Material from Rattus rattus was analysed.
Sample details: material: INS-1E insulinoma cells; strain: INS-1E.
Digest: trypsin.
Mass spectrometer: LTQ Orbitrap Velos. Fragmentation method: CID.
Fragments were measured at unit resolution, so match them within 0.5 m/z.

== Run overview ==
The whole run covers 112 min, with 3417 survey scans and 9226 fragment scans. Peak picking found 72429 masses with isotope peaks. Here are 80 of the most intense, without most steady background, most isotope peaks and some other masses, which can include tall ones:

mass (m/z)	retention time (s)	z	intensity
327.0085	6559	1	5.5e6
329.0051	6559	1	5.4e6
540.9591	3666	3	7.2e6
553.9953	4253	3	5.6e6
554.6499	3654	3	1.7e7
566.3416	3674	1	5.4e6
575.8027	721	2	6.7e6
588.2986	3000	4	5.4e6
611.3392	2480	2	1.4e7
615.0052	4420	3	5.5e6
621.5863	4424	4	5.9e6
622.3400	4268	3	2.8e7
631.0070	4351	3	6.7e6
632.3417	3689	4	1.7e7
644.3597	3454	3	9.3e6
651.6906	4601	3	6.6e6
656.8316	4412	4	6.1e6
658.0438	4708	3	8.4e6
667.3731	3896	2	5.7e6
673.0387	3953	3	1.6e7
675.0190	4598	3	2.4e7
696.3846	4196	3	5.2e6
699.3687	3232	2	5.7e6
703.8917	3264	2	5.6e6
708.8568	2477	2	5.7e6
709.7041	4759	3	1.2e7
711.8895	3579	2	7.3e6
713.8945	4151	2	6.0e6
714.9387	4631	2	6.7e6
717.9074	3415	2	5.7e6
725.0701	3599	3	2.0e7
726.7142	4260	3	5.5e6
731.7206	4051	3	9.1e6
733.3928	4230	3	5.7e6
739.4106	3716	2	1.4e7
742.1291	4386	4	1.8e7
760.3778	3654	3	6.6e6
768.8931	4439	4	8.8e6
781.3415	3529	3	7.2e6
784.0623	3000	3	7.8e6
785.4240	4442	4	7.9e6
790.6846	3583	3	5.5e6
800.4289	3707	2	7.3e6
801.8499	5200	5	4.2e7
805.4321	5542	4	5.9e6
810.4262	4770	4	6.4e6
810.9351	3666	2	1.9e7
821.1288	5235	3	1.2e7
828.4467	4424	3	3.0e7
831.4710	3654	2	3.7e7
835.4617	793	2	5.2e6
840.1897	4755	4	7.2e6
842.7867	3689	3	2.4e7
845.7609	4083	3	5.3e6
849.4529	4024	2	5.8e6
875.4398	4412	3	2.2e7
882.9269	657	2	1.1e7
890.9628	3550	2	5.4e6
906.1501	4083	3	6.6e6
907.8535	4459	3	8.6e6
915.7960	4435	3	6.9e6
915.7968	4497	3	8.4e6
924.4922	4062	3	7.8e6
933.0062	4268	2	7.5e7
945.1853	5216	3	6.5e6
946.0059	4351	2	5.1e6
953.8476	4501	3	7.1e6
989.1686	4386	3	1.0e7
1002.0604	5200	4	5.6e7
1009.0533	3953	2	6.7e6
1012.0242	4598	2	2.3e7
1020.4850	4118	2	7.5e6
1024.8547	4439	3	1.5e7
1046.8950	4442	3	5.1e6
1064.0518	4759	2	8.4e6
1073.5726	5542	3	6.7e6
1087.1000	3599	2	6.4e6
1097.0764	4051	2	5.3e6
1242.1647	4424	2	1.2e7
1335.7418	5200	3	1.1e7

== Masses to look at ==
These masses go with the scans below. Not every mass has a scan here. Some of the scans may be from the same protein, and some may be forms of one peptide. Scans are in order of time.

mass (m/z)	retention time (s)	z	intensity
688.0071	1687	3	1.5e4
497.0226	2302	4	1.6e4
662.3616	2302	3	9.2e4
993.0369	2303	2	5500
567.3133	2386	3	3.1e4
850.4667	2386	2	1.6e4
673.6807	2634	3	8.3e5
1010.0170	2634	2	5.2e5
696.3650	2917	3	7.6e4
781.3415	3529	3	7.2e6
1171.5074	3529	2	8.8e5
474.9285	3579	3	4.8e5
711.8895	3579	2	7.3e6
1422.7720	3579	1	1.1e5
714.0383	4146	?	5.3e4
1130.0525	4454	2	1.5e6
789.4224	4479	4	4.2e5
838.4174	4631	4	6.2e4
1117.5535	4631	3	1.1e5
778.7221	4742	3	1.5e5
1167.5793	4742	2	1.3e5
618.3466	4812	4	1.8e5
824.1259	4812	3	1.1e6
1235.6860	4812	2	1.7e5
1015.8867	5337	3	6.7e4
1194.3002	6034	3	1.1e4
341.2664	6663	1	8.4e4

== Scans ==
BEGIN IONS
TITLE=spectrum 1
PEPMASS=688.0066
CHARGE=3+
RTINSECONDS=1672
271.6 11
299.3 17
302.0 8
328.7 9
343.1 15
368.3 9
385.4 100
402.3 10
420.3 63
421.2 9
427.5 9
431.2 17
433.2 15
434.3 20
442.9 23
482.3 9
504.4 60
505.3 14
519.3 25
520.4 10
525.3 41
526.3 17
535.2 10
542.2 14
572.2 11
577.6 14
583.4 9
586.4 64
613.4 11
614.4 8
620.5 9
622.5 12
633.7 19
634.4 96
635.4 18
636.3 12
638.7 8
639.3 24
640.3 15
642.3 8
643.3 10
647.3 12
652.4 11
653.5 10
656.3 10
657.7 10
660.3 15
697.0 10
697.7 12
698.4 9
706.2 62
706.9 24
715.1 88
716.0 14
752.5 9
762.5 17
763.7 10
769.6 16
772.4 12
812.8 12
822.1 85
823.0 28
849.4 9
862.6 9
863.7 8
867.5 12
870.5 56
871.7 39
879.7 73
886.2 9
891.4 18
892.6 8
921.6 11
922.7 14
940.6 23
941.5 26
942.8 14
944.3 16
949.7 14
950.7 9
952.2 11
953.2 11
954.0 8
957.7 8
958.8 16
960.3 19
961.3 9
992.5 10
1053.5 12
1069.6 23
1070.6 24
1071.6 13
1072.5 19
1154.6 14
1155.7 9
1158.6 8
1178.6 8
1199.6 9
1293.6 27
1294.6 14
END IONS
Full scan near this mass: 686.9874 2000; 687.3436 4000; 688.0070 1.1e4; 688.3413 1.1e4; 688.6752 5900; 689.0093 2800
Ion assignments: 656.3 [y5] | 769.6 [y6 +L] | 385.4 [y6^2+] | 442.9 [y7^2+ +D] | 1070.6 [y9 +GE] | 586.4 [y10^2+ +T] | 715.1 [y12^2+ +QE] | 772.4 [y13^2+ +D] | 822.1 [y14^2+ +V] | 420.3 [b1 +[+304.2054]-D] | 519.3 [b2 +V] | 634.4 [b3 +D] | 762.5 [b4 +Q] | 891.4 [b5 +E] | 992.5 [b6 +T] | 525.3 [b7^2+ +G] | 1178.6 [b8 +E] | 1293.6 [b9 +D] | 647.3 [b9^2+] | 639.3 [y5-NH3] | 421.2 [b1 M+1] | 520.4 [b2 M+1] | 635.4 [b3 M+1] | 892.6 [b5 M+1] | 1071.6 [y9 M+1] | 1294.6 [b9 M+1]
Suggested sequence: [+304.2054]-DVDQETGEDLNPNRR (confidence 99%)

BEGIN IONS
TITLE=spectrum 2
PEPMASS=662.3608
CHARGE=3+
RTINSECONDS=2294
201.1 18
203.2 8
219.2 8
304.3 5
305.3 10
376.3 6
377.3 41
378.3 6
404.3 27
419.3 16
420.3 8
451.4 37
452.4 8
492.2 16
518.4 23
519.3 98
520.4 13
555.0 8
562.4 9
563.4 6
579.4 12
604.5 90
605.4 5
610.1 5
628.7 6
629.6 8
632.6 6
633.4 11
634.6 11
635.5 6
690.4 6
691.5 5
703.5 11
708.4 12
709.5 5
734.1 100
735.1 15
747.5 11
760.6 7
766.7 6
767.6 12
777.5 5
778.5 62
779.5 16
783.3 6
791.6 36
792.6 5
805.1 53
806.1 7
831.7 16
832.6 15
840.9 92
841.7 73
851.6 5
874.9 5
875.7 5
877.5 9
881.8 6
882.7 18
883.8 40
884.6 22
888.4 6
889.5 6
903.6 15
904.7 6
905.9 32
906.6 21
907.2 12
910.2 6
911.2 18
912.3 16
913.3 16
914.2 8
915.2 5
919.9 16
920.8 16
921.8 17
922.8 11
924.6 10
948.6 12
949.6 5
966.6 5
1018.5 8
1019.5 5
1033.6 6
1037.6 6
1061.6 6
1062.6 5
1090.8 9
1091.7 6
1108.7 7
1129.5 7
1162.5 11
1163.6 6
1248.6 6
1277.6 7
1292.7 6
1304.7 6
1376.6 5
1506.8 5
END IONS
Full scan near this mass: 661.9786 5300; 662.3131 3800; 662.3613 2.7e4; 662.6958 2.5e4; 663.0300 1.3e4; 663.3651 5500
Ion assignments: 377.3 [y3 +SDR] | 492.2 [y4 +D] | 924.6 [y5 +K[+304.2054]] | 1037.6 [y6 +L] | 1108.7 [y7 +A] | 555.0 [y7^2+] | 604.5 [y8^2+ +V] | 734.1 [y11^2+ +GSD] | 791.6 [y12^2+ +D] | 404.3 [b1 +[+304.2054]-V] | 778.5 [b5] | 877.5 [b6 +V] | 948.6 [b7 +A] | 1061.6 [b8 +L] | 747.5 [b9^2+ +K[+304.2054]] | 805.1 [b10^2+ +D] | 905.9 [b12^2+ +SD] | 376.3 [a1] | 519.3 [b2 or y6^2+] | 378.3 [y3 M+1] | 779.5 [b5 M+1] | 949.6 [b7 M+1]
Suggested sequence: [+304.2054]-VDGSDVALK[+304.2054]DSDR (confidence 99%)

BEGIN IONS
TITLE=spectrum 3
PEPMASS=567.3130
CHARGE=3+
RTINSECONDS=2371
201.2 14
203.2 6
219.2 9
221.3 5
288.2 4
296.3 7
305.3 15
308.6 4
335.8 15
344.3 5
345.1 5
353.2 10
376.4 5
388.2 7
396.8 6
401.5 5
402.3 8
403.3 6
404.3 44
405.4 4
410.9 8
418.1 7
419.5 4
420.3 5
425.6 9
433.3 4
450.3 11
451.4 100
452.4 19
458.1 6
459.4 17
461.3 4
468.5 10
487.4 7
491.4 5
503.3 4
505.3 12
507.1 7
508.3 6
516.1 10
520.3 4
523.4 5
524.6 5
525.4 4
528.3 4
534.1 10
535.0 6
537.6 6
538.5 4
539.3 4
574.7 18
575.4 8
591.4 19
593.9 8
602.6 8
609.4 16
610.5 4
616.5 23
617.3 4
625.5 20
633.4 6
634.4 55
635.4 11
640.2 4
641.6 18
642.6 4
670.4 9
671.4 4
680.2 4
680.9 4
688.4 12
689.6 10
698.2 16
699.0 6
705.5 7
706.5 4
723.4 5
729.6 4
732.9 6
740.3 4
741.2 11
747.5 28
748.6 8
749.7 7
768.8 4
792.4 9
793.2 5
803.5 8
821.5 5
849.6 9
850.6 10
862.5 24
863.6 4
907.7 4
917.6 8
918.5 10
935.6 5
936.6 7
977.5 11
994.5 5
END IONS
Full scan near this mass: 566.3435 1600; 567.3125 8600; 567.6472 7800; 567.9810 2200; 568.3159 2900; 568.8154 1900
Ion assignments: 451.4 [y1 +K[+304.2054]] | 609.4 [y3 +GT] | 305.3 [y3^2+] | 723.4 [y4 +N] | 534.1 [y7^2+ +IDD] | 404.3 [b1 +[+304.2054]-V] | 505.3 [b2 +T] | 634.4 [b3 +E] | 747.5 [b4 +I] | 862.5 [b5 +D] | 977.5 [b6 +D] | 574.7 [b8^2+ +NG] | 625.5 [b9^2+ +T] | 433.3 [y1-H2O] | 591.4 [y3-H2O] | 705.5 [y4-H2O] | 487.4 [b2-H2O] | 405.4 [b1 M+1] | 452.4 [y1 M+1] | 610.5 [y3 M+1] | 635.4 [b3 M+1] | 748.6 [b4 M+1] | 863.6 [b5 M+1]
Suggested sequence: [+304.2054]-VTEIDDNGTK[+304.2054] (confidence 99%)

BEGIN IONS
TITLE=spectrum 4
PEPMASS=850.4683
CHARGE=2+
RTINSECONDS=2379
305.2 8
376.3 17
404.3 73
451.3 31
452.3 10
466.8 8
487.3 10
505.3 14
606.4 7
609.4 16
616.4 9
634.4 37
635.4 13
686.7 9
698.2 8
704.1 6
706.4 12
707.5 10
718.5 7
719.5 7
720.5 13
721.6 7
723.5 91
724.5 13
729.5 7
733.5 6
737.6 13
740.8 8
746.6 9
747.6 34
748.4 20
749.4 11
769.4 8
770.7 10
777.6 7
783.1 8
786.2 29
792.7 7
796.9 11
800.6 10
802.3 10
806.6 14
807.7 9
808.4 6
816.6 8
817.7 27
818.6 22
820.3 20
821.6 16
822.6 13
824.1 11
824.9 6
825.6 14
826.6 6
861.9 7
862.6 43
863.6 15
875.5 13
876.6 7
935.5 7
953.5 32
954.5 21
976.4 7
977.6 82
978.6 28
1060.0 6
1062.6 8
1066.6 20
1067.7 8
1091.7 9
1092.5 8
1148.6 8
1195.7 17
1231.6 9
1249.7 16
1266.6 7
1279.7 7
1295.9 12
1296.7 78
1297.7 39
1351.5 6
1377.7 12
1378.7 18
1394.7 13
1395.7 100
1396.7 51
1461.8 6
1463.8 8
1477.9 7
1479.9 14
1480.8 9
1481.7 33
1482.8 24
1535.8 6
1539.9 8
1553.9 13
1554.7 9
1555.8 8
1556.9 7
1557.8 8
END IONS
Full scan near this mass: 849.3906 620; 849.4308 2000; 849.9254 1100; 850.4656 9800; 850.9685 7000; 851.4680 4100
Same neutral mass as scan 3, at another charge and at about the same time. Recurring here: that scan's b2, b3, b4, b5, b6, y1, y3 and y4.
Ion assignments: 451.3 [y1 +K[+304.2054]] | 609.4 [y3 +GT] | 723.5 [y4 +N] | 953.5 [y6 +DD] | 1066.6 [y7 +I] | 1195.7 [y8 +E] | 1296.7 [y9 +T] | 404.3 [b1 +[+304.2054]-V] | 505.3 [b2 +T] | 634.4 [b3 +E] | 747.6 [b4 +I] | 862.6 [b5 +D] | 977.6 [b6 +D] | 1091.7 [b7 +N] | 1148.6 [b8 +G] | 1249.7 [b9 +T] | 706.4 [y4-NH3] | 935.5 [y6-H2O] | 1279.7 [y9-NH3] | 487.3 [b2-H2O] | 616.4 [b3-H2O] | 729.5 [b4-H2O] | 1231.6 [b9-H2O] | 376.3 [a1] | 606.4 [a3] | 719.5 [a4] | 452.3 [y1 M+1] | 635.4 [b3 M+1] | 724.5 [y4 M+1] | 748.4 [b4 M+1] | 863.6 [b5 M+1] | 954.5 [y6 M+1] | 978.6 [b6 M+1] | 1067.7 [y7 M+1] | 1297.7 [y9 M+1]
Suggested sequence: [+304.2054]-VTEIDDNGTK[+304.2054] (confidence 99%)

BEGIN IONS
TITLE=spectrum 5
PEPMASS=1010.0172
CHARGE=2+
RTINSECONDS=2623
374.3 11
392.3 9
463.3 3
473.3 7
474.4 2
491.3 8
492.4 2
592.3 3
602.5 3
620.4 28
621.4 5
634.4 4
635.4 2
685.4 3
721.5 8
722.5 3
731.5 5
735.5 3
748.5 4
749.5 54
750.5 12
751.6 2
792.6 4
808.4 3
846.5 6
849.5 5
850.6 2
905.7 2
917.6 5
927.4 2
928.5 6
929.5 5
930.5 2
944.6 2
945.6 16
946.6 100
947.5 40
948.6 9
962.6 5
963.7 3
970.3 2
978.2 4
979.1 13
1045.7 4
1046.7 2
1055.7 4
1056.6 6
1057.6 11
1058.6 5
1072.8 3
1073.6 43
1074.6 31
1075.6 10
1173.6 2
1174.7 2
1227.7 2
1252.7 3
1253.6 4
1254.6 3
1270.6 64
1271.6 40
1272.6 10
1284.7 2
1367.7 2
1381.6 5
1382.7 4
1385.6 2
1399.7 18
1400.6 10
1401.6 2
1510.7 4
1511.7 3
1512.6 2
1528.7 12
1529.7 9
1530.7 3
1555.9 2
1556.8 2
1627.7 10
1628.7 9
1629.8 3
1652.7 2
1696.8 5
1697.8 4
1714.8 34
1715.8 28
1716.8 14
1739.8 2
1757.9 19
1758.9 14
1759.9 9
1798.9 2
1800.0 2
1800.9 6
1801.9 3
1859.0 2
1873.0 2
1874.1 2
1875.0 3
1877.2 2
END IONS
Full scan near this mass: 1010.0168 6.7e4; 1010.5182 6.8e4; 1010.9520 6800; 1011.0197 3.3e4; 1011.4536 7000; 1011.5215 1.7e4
Ion assignments: 634.4 [y6] | 735.5 [y7 +T] | 792.6 [y8 +G] | 849.5 [y9 +G] | 946.6 [y10 +P] | 1173.6 [y12 +VQ] | 1270.6 [y13 +P] | 1399.7 [y14 +E] | 1528.7 [y15 +E] | 1627.7 [y16 +V] | 392.3 [b1 +[+304.2054]-S] | 491.3 [b2 +V] | 620.4 [b3 +E] | 749.5 [b4 +E] | 846.5 [b5 +P] | 945.6 [b6 +V] | 1073.6 [b7 +Q] | 1227.7 [b9 +PG] | 1284.7 [b10 +G] | 1555.9 [b13 +TGL] | 1757.9 [b15 +SD] | 1057.6 [y11-NH3] | 1252.7 [y13-H2O] | 1253.6 [y13-NH3] | 1381.6 [y14-H2O] | 1510.7 [y15-H2O] | 473.3 [b2-H2O] | 602.5 [b3-H2O] | 731.5 [b4-H2O] | 927.4 [b6-H2O] | 1055.7 [b7-H2O] | 1367.7 [b11-H2O] | 1739.8 [b15-H2O] | 463.3 [a2] | 592.3 [a3] | 721.5 [a4] | 917.6 [a6] | 1045.7 [a7] | 474.4 [b2-H2O M+1] | 492.4 [b2 M+1] | 621.4 [b3 M+1] | 635.4 [y6 M+1] | 750.5 [b4 M+1] | 850.6 [y9 M+1] | 947.5 [y10 M+1] | 1058.6 [y11-NH3 M+1] | 1174.7 [y12 M+1] | 1254.6 [y13-NH3 M+1] | 1271.6 [y13 M+1] | 1400.6 [y14 M+1] | 1529.7 [y15 M+1] | 1556.8 [b13 M+1] | 1628.7 [y16 M+1] | 1758.9 [b15 M+1]
Suggested sequence: [+304.2054]-SVEEPVQPGGTGLSDSR (confidence 99%)

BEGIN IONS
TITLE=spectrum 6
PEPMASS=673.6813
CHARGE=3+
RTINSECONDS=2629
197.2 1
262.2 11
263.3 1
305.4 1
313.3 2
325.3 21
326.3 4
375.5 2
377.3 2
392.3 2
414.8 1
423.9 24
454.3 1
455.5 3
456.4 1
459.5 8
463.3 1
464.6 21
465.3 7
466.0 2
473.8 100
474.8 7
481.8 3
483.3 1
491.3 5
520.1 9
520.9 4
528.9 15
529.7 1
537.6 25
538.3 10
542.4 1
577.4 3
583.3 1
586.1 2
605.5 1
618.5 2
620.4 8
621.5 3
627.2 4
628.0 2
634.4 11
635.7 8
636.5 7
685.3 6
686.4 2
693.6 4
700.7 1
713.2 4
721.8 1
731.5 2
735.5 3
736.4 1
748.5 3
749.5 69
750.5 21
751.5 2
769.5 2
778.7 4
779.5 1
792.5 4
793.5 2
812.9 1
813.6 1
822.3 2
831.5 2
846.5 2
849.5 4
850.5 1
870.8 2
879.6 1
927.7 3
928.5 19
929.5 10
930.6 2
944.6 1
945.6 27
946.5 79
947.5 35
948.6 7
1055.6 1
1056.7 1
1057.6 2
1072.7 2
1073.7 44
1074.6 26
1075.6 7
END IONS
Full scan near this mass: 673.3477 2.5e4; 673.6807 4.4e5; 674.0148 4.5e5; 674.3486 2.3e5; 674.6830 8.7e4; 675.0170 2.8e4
The same neutral mass as scan 5, at another charge and at about the same time. Recurring here: that scan's b4, b6, b7, y6, y7, y8, y9 and y10.
Ion assignments: 262.2 [y2 +SR] | 377.3 [y3 +D] | 577.4 [y5 +LS] | 634.4 [y6 +G] | 735.5 [y7 +T] | 792.5 [y8 +G] | 849.5 [y9 +G] | 946.5 [y10 +P] | 473.8 [y10^2+] | 635.7 [y13^2+ +PVQ] | 392.3 [b1 +[+304.2054]-S] | 491.3 [b2 +V] | 620.4 [b3 +E] | 749.5 [b4 +E] | 423.9 [b5^2+ +P] | 945.6 [b6 +V] | 1073.7 [b7 +Q] | 693.6 [b11^2+] | 778.7 [b13^2+ +GL] | 928.5 [y10-H2O] | 528.9 [y11-H2O^2+] | 731.5 [b4-H2O] | 927.7 [b6-H2O] | 537.6 [b7^2+ or y11^2+] | 621.5 [b3 M+1] | 736.4 [y7 M+1] | 750.5 [b4 M+1] | 793.5 [y8 M+1] | 850.5 [y9 M+1] | 929.5 [y10-H2O M+1] | 947.5 [y10 M+1]
Suggested sequence: [+304.2054]-SVEEPVQPGGTGLSDSR (confidence 99%)

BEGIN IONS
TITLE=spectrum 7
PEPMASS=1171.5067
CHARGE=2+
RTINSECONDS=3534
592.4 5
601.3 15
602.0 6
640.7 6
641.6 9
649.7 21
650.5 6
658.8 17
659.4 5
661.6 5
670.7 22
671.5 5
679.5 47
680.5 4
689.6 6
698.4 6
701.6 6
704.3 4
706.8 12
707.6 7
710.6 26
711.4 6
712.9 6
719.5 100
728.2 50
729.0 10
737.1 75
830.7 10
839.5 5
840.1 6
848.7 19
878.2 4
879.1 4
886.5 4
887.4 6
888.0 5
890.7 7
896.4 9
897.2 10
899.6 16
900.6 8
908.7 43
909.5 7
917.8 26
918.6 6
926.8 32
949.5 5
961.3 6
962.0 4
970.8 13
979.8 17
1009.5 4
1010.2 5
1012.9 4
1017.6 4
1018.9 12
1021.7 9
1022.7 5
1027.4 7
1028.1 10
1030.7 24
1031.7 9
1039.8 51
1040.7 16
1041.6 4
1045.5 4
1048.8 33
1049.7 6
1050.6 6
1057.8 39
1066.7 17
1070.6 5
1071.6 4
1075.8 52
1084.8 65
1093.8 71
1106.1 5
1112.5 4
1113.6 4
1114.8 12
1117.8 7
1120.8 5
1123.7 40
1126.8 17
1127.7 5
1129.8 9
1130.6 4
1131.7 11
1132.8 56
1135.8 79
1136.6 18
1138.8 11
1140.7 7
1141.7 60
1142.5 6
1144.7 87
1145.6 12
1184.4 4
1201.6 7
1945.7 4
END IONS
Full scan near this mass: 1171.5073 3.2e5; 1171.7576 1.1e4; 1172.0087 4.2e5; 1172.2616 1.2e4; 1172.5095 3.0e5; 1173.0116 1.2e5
Ion assignments: 1201.6 [y12] | 601.3 [y12^2+] | 679.5 [y13^2+ +R] | 737.1 [y14^2+ +D] | 926.8 [y17^2+ +TYD] | 1057.8 [y19^2+ +FD] | 1141.7 [b9] | 1084.8 [b20^2+] | 949.5 [y10-H2O] | 1112.5 [y11-H2O] | 1142.5 [b9 M+1]
Suggested sequence: [+42.0106]-ADFDTYDDRAYSSFGGGRGSR (confidence 99%)

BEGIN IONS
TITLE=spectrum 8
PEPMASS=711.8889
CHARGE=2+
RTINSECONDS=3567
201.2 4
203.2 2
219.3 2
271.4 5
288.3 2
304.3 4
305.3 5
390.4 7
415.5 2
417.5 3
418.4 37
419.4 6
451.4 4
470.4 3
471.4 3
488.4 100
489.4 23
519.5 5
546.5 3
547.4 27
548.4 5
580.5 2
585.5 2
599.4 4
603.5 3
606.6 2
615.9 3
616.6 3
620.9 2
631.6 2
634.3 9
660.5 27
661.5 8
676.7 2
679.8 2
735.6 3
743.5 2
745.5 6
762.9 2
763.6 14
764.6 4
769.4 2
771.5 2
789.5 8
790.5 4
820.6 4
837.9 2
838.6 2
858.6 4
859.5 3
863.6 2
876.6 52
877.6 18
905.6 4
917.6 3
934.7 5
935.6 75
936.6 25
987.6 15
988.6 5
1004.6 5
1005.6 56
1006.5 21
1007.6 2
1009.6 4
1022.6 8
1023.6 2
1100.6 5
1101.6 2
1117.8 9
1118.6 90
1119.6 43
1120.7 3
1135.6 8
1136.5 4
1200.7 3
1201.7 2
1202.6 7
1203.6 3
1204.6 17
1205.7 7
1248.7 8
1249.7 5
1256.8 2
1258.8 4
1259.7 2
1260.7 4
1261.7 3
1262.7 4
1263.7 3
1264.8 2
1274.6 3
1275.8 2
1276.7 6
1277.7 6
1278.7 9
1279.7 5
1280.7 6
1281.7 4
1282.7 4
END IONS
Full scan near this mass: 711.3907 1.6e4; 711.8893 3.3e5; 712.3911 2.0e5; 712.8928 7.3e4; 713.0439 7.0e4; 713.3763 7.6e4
Ion assignments: 288.3 [y2 +LR] | 488.4 [y4 +SL] | 603.5 [y5 +D] | 660.5 [y6 +G] | 789.5 [y7 +E] | 876.6 [y8 +S] | 1005.6 [y9 +E] | 418.4 [b1 +[+304.2054]-L] | 547.4 [b2 +E] | 634.3 [b3 +S] | 763.6 [b4 +E] | 820.6 [b5 +G] | 935.6 [b6 +D] | 1022.6 [b7 +S] | 1135.6 [b8 +L] | 1248.7 [b9 +L] | 470.4 [y4-H2O] | 585.5 [y5-H2O] | 771.5 [y7-H2O] | 858.6 [y8-H2O] | 987.6 [y9-H2O] | 745.5 [b4-H2O] | 1004.6 [b7-H2O] | 1117.8 [b8-H2O] | 390.4 [a1] | 519.5 [a2] | 735.6 [a4] | 419.4 [b1 M+1] | 489.4 [y4 M+1] | 548.4 [b2 M+1] | 661.5 [y6 M+1] | 764.6 [b4 M+1] | 790.5 [y7 M+1] | 877.6 [y8 M+1] | 936.6 [b6 M+1] | 1006.5 [y9 M+1] | 1023.6 [b7 M+1] | 1136.5 [b8 M+1] | 1249.7 [b9 M+1]
Suggested sequence: [+304.2054]-LESEGDSLLR (confidence 99%)

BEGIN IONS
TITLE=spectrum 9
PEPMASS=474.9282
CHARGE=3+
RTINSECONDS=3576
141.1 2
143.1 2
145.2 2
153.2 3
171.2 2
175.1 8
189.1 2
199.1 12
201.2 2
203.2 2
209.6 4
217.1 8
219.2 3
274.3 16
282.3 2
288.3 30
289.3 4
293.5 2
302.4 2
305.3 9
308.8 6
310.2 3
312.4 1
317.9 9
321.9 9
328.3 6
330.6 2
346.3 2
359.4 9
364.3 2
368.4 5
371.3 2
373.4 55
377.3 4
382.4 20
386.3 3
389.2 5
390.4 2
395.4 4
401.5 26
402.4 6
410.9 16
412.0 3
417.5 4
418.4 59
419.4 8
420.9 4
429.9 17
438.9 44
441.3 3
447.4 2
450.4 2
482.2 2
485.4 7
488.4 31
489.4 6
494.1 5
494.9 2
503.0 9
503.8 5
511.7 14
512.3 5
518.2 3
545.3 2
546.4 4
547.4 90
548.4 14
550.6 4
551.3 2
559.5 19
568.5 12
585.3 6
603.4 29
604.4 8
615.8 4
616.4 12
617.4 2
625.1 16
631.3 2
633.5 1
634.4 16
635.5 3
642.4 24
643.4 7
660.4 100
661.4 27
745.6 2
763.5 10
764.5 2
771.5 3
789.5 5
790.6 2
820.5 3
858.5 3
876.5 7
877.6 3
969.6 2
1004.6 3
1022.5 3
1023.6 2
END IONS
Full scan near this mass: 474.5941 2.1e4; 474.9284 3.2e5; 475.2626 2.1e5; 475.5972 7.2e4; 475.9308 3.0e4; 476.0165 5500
The same neutral mass as scan 8, at another charge and at about the same time. Recurring here: scan 8's b5, b7, y2, y4, y5, y6, y7 and y8.
Ion assignments: 175.1 [y1 +R] | 288.3 [y2 +L] | 488.4 [y4 +SL] | 603.4 [y5 +D] | 660.4 [y6 +G] | 789.5 [y7 +E] | 395.4 [y7^2+] | 876.5 [y8 +S] | 438.9 [y8^2+] | 418.4 [b1 +[+304.2054]-L] | 547.4 [b2 +E] | 634.4 [b3 +S] | 317.9 [b3^2+] | 763.5 [b4 +E] | 382.4 [b4^2+] | 820.5 [b5 +G] | 410.9 [b5^2+] | 1022.5 [b7 +DS] | 511.7 [b7^2+] | 568.5 [b8^2+ +L] | 625.1 [b9^2+ +L] | 642.4 [y6-H2O] | 321.9 [y6-H2O^2+] | 771.5 [y7-H2O] | 858.5 [y8-H2O] | 429.9 [y8-H2O^2+] | 1004.6 [b7-H2O] | 559.5 [b8-H2O^2+] | 503.0 [b7-H2O^2+ or y9^2+] | 419.4 [b1 M+1] | 489.4 [y4 M+1] | 548.4 [b2 M+1] | 604.4 [y5 M+1] | 635.5 [b3 M+1] | 661.4 [y6 M+1] | 764.5 [b4 M+1] | 790.6 [y7 M+1] | 877.6 [y8 M+1] | 1023.6 [b7 M+1]
Suggested sequence: [+304.2054]-LESEGDSLLR (confidence 99%)

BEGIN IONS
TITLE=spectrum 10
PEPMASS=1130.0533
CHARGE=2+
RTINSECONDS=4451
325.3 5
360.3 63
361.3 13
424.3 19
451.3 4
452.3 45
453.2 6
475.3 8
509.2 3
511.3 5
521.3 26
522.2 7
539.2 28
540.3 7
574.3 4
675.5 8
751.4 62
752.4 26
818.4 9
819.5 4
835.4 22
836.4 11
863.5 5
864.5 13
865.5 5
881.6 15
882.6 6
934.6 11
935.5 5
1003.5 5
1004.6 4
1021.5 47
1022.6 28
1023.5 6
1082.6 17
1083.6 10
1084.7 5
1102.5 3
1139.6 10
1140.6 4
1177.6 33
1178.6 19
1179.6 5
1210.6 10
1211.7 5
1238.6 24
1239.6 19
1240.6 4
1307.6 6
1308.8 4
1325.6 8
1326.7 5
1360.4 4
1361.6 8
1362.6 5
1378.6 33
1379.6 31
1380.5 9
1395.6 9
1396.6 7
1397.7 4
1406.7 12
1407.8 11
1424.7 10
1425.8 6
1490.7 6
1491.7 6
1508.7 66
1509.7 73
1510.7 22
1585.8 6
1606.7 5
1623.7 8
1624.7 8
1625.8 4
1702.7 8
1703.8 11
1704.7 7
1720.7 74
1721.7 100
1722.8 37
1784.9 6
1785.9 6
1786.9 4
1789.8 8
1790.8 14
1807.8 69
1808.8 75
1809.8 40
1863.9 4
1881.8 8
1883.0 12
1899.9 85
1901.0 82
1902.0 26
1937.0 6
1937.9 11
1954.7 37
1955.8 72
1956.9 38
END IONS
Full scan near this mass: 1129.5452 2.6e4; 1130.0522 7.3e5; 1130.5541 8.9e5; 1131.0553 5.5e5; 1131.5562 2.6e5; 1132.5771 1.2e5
Ion assignments: none
Suggested sequence: no peptide assigned

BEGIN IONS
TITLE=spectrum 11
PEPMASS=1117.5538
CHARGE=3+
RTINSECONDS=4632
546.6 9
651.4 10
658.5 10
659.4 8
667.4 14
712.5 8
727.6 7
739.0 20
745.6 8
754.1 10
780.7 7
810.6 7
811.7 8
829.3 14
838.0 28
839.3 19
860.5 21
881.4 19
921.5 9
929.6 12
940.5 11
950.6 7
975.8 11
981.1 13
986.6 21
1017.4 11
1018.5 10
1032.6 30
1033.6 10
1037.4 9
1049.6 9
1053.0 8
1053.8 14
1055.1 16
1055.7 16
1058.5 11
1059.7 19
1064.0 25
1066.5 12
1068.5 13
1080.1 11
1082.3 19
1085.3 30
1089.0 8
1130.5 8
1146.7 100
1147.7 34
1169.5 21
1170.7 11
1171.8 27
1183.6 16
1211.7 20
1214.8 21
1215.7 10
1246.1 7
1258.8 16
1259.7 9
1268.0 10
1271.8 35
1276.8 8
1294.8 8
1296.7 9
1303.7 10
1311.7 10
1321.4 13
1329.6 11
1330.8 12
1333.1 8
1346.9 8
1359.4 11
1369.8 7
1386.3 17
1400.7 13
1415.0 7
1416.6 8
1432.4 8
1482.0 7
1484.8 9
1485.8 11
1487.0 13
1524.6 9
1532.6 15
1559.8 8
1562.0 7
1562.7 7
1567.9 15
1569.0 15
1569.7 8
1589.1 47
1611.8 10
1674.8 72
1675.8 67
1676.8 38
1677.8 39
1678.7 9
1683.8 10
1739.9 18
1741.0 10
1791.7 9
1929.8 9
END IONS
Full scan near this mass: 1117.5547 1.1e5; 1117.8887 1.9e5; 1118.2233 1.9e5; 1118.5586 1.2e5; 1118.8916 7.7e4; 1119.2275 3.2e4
Ion assignments: 651.4 [y5] | 929.6 [y7 +YD] | 1058.5 [y8 +E] | 1171.8 [y9 +L] | 1258.8 [y10 +S] | 1329.6 [y11 +A] | 1400.7 [y12 +A] | 1739.9 [y15 +PEI] | 1303.7 [y23^2+] | 745.6 [b6] | 986.6 [b8 +LQ] | 1146.7 [b9 +C[+57.0215]] | 1611.8 [b14] | 1211.7 [b22^2+] | 1432.4 [b25^2+ +YDY] | 1532.6 [b27^2+ +EA] | 1589.1 [b28^2+ +I] | 1311.7 [y11-H2O] | 1294.8 [y23-H2O^2+] | 727.6 [b6-H2O] | 1147.7 [b9 M+1] | 1259.7 [y10 M+1] | 1741.0 [y15 M+1]
Suggested sequence: [+304.2054]-AGGGPTLQC[+57.0215]PPPSSPEIAASLEYDYEAIR (confidence 90%)

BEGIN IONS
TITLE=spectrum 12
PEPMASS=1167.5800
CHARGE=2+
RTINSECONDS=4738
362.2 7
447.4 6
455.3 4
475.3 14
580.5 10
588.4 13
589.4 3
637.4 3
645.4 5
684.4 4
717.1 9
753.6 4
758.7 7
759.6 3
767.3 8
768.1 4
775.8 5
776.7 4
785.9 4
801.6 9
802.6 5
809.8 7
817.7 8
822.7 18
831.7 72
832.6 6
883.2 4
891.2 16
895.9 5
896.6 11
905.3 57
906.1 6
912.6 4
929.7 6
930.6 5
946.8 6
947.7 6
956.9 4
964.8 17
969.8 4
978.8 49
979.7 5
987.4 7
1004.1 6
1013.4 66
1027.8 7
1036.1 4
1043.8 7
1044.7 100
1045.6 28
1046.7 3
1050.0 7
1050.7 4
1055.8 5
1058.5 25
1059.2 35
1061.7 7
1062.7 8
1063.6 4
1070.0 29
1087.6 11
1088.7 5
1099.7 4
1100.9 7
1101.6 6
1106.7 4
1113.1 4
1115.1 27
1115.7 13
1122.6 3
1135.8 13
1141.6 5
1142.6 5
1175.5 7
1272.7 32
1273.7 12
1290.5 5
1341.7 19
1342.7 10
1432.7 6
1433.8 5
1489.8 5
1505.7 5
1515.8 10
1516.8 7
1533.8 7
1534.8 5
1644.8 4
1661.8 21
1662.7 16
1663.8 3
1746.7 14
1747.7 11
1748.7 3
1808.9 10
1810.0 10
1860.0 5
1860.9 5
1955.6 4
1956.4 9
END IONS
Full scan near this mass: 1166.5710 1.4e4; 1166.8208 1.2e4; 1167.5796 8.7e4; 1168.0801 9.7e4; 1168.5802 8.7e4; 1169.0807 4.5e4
Ion assignments: 1175.5 [y9] | 1290.5 [y10 +D] | 1746.7 [y14] | 362.2 [b1 +[+304.2054]-G] | 475.3 [b2 +L] | 588.4 [b3 +L] | 645.4 [b4 +G] | 801.6 [b5 +R] | 929.7 [b6 +Q] | 1044.7 [b7 +D] | 580.5 [b8^2+ +D] | 1272.7 [b9 +L] | 1432.7 [b10 +C[+57.0215]] | 717.1 [b10^2+] | 1533.8 [b11 +T] | 1661.8 [b12 +Q] | 831.7 [b12^2+] | 1808.9 [b13 +F] | 905.3 [b13^2+] | 978.8 [b14^2+ +F] | 1058.5 [b15^2+ +C[+57.0215]] | 1115.1 [b16^2+ +L] | 912.6 [b6-NH3] | 1141.6 [b8-H2O] | 1142.6 [b8-NH3] | 1515.8 [b11-H2O] | 1644.8 [b12-NH3] | 447.4 [a2] | 589.4 [b3 M+1] | 802.6 [b5 M+1] | 1045.6 [b7 M+1] | 1273.7 [b9 M+1] | 1433.8 [b10 M+1] | 1534.8 [b11 M+1] | 1662.7 [b12 M+1] | 1747.7 [y14 M+1] | 1810.0 [b13 M+1]
Suggested sequence: [+304.2054]-GLLGRQDDLC[+57.0215]TQFFC[+57.0215]LS (confidence 98%)

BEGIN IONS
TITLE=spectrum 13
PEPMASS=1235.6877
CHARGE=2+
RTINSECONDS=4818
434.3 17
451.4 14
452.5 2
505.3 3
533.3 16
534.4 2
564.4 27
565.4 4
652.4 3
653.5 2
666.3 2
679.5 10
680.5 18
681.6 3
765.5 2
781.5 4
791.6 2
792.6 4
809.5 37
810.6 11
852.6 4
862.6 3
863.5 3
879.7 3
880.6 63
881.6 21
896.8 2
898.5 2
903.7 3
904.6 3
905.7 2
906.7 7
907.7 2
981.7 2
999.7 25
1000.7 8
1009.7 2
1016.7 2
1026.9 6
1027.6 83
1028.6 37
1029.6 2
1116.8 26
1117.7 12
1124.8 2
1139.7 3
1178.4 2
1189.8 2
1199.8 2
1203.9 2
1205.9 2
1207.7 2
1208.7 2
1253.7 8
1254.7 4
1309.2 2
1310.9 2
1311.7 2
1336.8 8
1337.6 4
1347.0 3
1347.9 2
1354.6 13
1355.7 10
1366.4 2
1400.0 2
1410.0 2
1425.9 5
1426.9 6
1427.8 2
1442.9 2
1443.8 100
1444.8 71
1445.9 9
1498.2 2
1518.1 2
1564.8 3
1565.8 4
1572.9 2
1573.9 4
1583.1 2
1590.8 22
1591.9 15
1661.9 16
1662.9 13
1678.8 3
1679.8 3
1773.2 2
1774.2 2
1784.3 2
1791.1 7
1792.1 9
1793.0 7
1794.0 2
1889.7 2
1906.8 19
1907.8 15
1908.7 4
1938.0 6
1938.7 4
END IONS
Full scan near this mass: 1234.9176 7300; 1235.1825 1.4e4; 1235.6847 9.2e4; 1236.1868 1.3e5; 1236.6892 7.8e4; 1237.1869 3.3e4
Ion assignments: 451.4 [y1 +K[+304.2054]] | 564.4 [y2 +I] | 679.5 [y3 +D] | 792.6 [y4 +I] | 906.7 [y5 +N] | 1116.8 [y7 +PI] | 1347.0 [y9 +ET] | 1443.8 [y10 +P] | 1590.8 [y11 +F] | 1791.1 [y13 +EA] | 1938.0 [y14 +F] | 434.3 [b1 +[+304.2054]-E] | 533.3 [b2 +V] | 680.5 [b3 +F] | 809.5 [b4 +E] | 880.6 [b5 +A] | 1027.6 [b6 +F] | 1253.7 [b8 +PE] | 1354.6 [b9 +T] | 1564.8 [b11 +PI] | 1678.8 [b12 +N] | 1792.1 [b13 +I] | 1906.8 [b14 +D] | 1199.8 [y8-H2O] | 1425.9 [y10-H2O] | 1426.9 [y10-NH3] | 1573.9 [y11-NH3] | 791.6 [b4-H2O] | 862.6 [b5-H2O] | 1009.7 [b6-H2O] | 1336.8 [b9-H2O] | 505.3 [a2] | 652.4 [a3] | 781.5 [a4] | 852.6 [a5] | 999.7 [a6] | 1661.9 [y12 or b12-NH3] | 452.5 [y1 M+1] | 534.4 [b2 M+1] | 565.4 [y2 M+1] | 681.6 [b3 M+1] | 810.6 [b4 M+1] | 881.6 [b5 M+1] | 907.7 [y5 M+1] | 1028.6 [b6 M+1] | 1117.7 [y7 M+1] | 1254.7 [b8 M+1] | 1337.6 [b9-H2O M+1] | 1347.9 [y9 M+1] | 1355.7 [b9 M+1] | 1427.8 [y10-NH3 M+1] | 1444.8 [y10 M+1] | 1591.9 [y11 M+1] | 1679.8 [b12 M+1] | 1793.0 [b13 M+1] | 1907.8 [b14 M+1]
Suggested sequence: [+304.2054]-EVFEAFPETPINIDIK[+304.2054] (confidence 99%)

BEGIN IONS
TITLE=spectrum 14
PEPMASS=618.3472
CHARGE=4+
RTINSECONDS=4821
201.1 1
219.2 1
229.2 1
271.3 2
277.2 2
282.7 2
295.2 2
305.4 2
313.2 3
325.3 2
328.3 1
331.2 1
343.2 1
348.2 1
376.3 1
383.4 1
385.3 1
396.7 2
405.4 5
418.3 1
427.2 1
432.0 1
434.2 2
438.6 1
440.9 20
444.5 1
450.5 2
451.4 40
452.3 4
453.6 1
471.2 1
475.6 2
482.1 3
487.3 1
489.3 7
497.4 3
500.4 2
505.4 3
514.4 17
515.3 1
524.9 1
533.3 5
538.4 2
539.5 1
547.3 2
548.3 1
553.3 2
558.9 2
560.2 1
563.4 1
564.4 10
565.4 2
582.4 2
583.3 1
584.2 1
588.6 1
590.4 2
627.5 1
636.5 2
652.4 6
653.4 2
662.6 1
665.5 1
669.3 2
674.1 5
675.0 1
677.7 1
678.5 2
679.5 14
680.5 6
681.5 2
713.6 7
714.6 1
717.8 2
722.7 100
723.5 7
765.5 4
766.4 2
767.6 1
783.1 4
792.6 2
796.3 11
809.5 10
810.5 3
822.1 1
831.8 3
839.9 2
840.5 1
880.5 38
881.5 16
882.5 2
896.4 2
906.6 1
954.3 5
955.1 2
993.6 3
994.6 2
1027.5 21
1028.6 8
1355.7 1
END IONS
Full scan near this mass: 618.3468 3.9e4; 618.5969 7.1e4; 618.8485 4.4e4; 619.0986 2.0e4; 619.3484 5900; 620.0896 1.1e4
Same neutral mass as scan 13, at another charge and at about the same time. Shared peaks include that scan's b1, b2, b4, b5, b6, y1, y2 and y3.
Ion assignments: 451.4 [y1 +K[+304.2054]] | 564.4 [y2 +I] | 679.5 [y3 +D] | 674.1 [y9^2+] | 722.7 [y10^2+ +P] | 796.3 [y11^2+ +F] | 434.2 [b1 +[+304.2054]-E] | 533.3 [b2 +V] | 809.5 [b4 +FE] | 880.5 [b5 +A] | 440.9 [b5^2+] | 1027.5 [b6 +F] | 514.4 [b6^2+] | 783.1 [b11^2+] | 954.3 [b14^2+ +NID] | 505.4 [a2] | 652.4 [a3] | 452.3 [y1 M+1] | 565.4 [y2 M+1] | 810.5 [b4 M+1] | 881.5 [b5 M+1] | 1028.6 [b6 M+1]
Suggested sequence: [+304.2054]-EVFEAFPETPINIDIK[+304.2054] (confidence 99%)

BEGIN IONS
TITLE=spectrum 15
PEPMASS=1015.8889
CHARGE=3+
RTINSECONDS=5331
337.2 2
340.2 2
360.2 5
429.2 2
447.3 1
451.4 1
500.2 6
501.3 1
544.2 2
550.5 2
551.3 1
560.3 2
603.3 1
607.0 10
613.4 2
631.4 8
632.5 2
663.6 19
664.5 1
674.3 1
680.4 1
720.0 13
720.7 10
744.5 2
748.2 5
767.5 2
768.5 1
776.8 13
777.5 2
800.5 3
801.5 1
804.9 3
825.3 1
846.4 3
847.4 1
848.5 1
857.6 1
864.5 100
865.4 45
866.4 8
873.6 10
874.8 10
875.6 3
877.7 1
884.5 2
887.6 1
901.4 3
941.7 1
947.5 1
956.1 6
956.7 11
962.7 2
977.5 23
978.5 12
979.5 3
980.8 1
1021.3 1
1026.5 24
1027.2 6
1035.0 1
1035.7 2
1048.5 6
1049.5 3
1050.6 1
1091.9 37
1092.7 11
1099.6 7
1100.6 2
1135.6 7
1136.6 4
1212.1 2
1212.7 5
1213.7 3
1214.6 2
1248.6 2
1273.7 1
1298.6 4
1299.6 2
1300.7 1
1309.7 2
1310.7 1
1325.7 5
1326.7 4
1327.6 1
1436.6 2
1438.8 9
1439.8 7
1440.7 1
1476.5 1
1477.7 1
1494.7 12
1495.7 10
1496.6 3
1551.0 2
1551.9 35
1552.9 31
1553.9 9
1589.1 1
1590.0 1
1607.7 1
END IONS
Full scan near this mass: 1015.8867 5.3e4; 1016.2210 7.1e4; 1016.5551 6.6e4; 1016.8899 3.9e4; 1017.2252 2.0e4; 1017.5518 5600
Ion assignments: 864.5 [y7] | 977.5 [y8 +L] | 1048.5 [y9 +A] | 1135.6 [y10 +S] | 1298.6 [y11 +Y] | 1494.7 [y13 +PV] | 748.2 [y13^2+] | 873.6 [b6] | 1099.6 [b8 +PE] | 1212.7 [b9 +L] | 607.0 [b9^2+] | 1325.7 [b10 +I] | 663.6 [b10^2+] | 1438.8 [b11 +I] | 720.0 [b11^2+] | 1551.9 [b12 +L] | 776.8 [b12^2+] | 956.1 [b15^2+ +PVY] | 1091.9 [b18^2+ +SAL] | 846.4 [y7-H2O] | 1026.5 [b17-H2O^2+] | 631.4 [a4] | 847.4 [y7-H2O M+1] | 865.4 [y7 M+1] | 978.5 [y8 M+1] | 1049.5 [y9 M+1] | 1100.6 [b8 M+1] | 1213.7 [b9 M+1] | 1299.6 [y11 M+1] | 1326.7 [b10 M+1] | 1439.8 [b11 M+1] | 1495.7 [y13 M+1] | 1552.9 [b12 M+1]
Suggested sequence: [+304.2054]-SLGPDVPELIILPVYSALPSEM[+15.9949]QTR (confidence 99%)

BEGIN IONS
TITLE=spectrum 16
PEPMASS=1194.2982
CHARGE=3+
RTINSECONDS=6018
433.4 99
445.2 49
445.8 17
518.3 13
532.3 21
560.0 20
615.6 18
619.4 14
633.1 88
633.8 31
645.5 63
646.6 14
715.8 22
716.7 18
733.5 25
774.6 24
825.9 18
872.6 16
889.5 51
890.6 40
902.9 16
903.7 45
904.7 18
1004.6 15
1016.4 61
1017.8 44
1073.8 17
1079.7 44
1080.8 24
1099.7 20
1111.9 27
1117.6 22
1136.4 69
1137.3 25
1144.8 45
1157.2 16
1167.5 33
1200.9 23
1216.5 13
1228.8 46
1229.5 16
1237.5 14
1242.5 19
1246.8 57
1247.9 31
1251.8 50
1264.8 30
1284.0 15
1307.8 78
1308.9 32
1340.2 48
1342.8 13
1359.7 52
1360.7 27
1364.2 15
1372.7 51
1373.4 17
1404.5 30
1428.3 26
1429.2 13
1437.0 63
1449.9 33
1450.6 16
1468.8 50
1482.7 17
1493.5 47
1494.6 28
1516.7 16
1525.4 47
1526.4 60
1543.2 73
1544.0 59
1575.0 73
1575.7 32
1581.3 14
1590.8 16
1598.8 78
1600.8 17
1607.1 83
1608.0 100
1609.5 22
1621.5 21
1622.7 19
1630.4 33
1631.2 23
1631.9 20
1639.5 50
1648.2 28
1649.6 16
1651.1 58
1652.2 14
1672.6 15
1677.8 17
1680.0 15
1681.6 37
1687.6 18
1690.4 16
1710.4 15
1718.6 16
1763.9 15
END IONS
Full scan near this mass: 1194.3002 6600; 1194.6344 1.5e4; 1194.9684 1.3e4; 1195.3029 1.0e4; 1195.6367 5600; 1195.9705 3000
Ion assignments: 518.3 [y4] | 619.4 [y5 +T] | 733.5 [y6 +N] | 889.5 [y7 +R] | 1004.6 [y8 +D] | 1264.8 [y10 +FL] | 633.1 [y10^2+] | 1651.1 [y14] | 825.9 [y14^2+] | 1111.9 [y19^2+] | 1340.2 [y23^2+] | 1404.5 [y24^2+ +E] | 1468.8 [y25^2+ +E] | 1525.4 [y26^2+ +L] | 1575.0 [y27^2+ +V] | 433.4 [b1 +[+304.2054]-Q] | 532.3 [b2 +V] | 645.5 [b3 +L] | 774.6 [b4 +E] | 903.7 [b5 +E] | 1246.8 [b8 +LTE] | 1359.7 [b9 +L] | 1630.4 [b26^2+] | 1228.8 [b8-H2O] | 1342.8 [b9-NH3] | 1621.5 [b26-H2O^2+] | 1099.7 [b7-H2O or y9-H2O] | 1117.6 [y9 or b7] | 646.6 [b3 M+1] | 904.7 [b5 M+1] | 1247.9 [b8 M+1] | 1360.7 [b9 M+1] | 1652.2 [y14 M+1]
Suggested sequence: [+304.2054]-QVLEELTELPVM[+15.9949]VELASDFLDRNTPVFR (confidence 99%)

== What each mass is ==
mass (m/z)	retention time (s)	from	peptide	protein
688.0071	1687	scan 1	[+304.2054]-DVDQETGEDLNPNRR	Dhx8
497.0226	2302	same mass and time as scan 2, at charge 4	[+304.2054]-VDGSDVALK[+304.2054]DSDR	Sec31a
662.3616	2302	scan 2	[+304.2054]-VDGSDVALK[+304.2054]DSDR	Sec31a
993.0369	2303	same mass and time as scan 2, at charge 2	[+304.2054]-VDGSDVALK[+304.2054]DSDR	Sec31a
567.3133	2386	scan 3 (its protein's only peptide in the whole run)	[+304.2054]-VTEIDDNGTK[+304.2054]	Mki67 (rests on one peptide)
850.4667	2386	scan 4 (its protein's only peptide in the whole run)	[+304.2054]-VTEIDDNGTK[+304.2054]	Mki67 (rests on one peptide)
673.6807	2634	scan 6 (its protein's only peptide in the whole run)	[+304.2054]-SVEEPVQPGGTGLSDSR	Klc2 (rests on one peptide)
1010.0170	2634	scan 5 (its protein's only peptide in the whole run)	[+304.2054]-SVEEPVQPGGTGLSDSR	Klc2 (rests on one peptide)
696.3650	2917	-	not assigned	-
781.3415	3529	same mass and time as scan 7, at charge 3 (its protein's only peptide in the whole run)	[+42.0106]-ADFDTYDDRAYSSFGGGRGSR	Eif4h (rests on one peptide)
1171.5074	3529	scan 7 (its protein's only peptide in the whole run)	[+42.0106]-ADFDTYDDRAYSSFGGGRGSR	Eif4h (rests on one peptide)
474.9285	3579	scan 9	[+304.2054]-LESEGDSLLR	Sec31a
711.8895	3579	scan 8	[+304.2054]-LESEGDSLLR	Sec31a
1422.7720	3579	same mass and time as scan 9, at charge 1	[+304.2054]-LESEGDSLLR	Sec31a
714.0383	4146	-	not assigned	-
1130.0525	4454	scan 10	not assigned	-
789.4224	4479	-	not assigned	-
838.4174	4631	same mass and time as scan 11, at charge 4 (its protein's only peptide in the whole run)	[+304.2054]-AGGGPTLQC[+57.0215]PPPSSPEIAASLEYDYEAIR	Mboat7 (rests on one peptide)
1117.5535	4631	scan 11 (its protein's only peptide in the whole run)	[+304.2054]-AGGGPTLQC[+57.0215]PPPSSPEIAASLEYDYEAIR	Mboat7 (rests on one peptide)
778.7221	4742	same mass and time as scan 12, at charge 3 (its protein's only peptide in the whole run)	[+304.2054]-GLLGRQDDLC[+57.0215]TQFFC[+57.0215]LS	Noc4l (rests on one peptide)
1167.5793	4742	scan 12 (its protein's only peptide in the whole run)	[+304.2054]-GLLGRQDDLC[+57.0215]TQFFC[+57.0215]LS	Noc4l (rests on one peptide)
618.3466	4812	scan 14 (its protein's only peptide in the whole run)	[+304.2054]-EVFEAFPETPINIDIK[+304.2054]	Gdpd1 (rests on one peptide)
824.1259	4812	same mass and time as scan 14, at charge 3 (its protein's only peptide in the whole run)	[+304.2054]-EVFEAFPETPINIDIK[+304.2054]	Gdpd1 (rests on one peptide)
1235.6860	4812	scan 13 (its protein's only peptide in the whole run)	[+304.2054]-EVFEAFPETPINIDIK[+304.2054]	Gdpd1 (rests on one peptide)
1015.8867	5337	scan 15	[+304.2054]-SLGPDVPELIILPVYSALPSEM[+15.9949]QTR	Dhx8
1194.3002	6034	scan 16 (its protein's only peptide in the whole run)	[+304.2054]-QVLEELTELPVM[+15.9949]VELASDFLDRNTPVFR	Gfpt1 (or a close relative) (rests on one peptide)
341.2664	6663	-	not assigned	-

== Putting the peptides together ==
- Scans 1 and 15: 2 peptides of ATP-dependent RNA helicase DHX8 (Dhx8, A0A0G2K283, Rattus norvegicus). These scans cover residues 359-373 and 821-845 of its 1244 residues.
- Scans 2, 8 and 9: 2 peptides of Protein transport protein Sec31A (Sec31a, Q9Z2Q1, Rattus norvegicus). These scans cover residues 510-522 and 676-685 of its 1249 residues.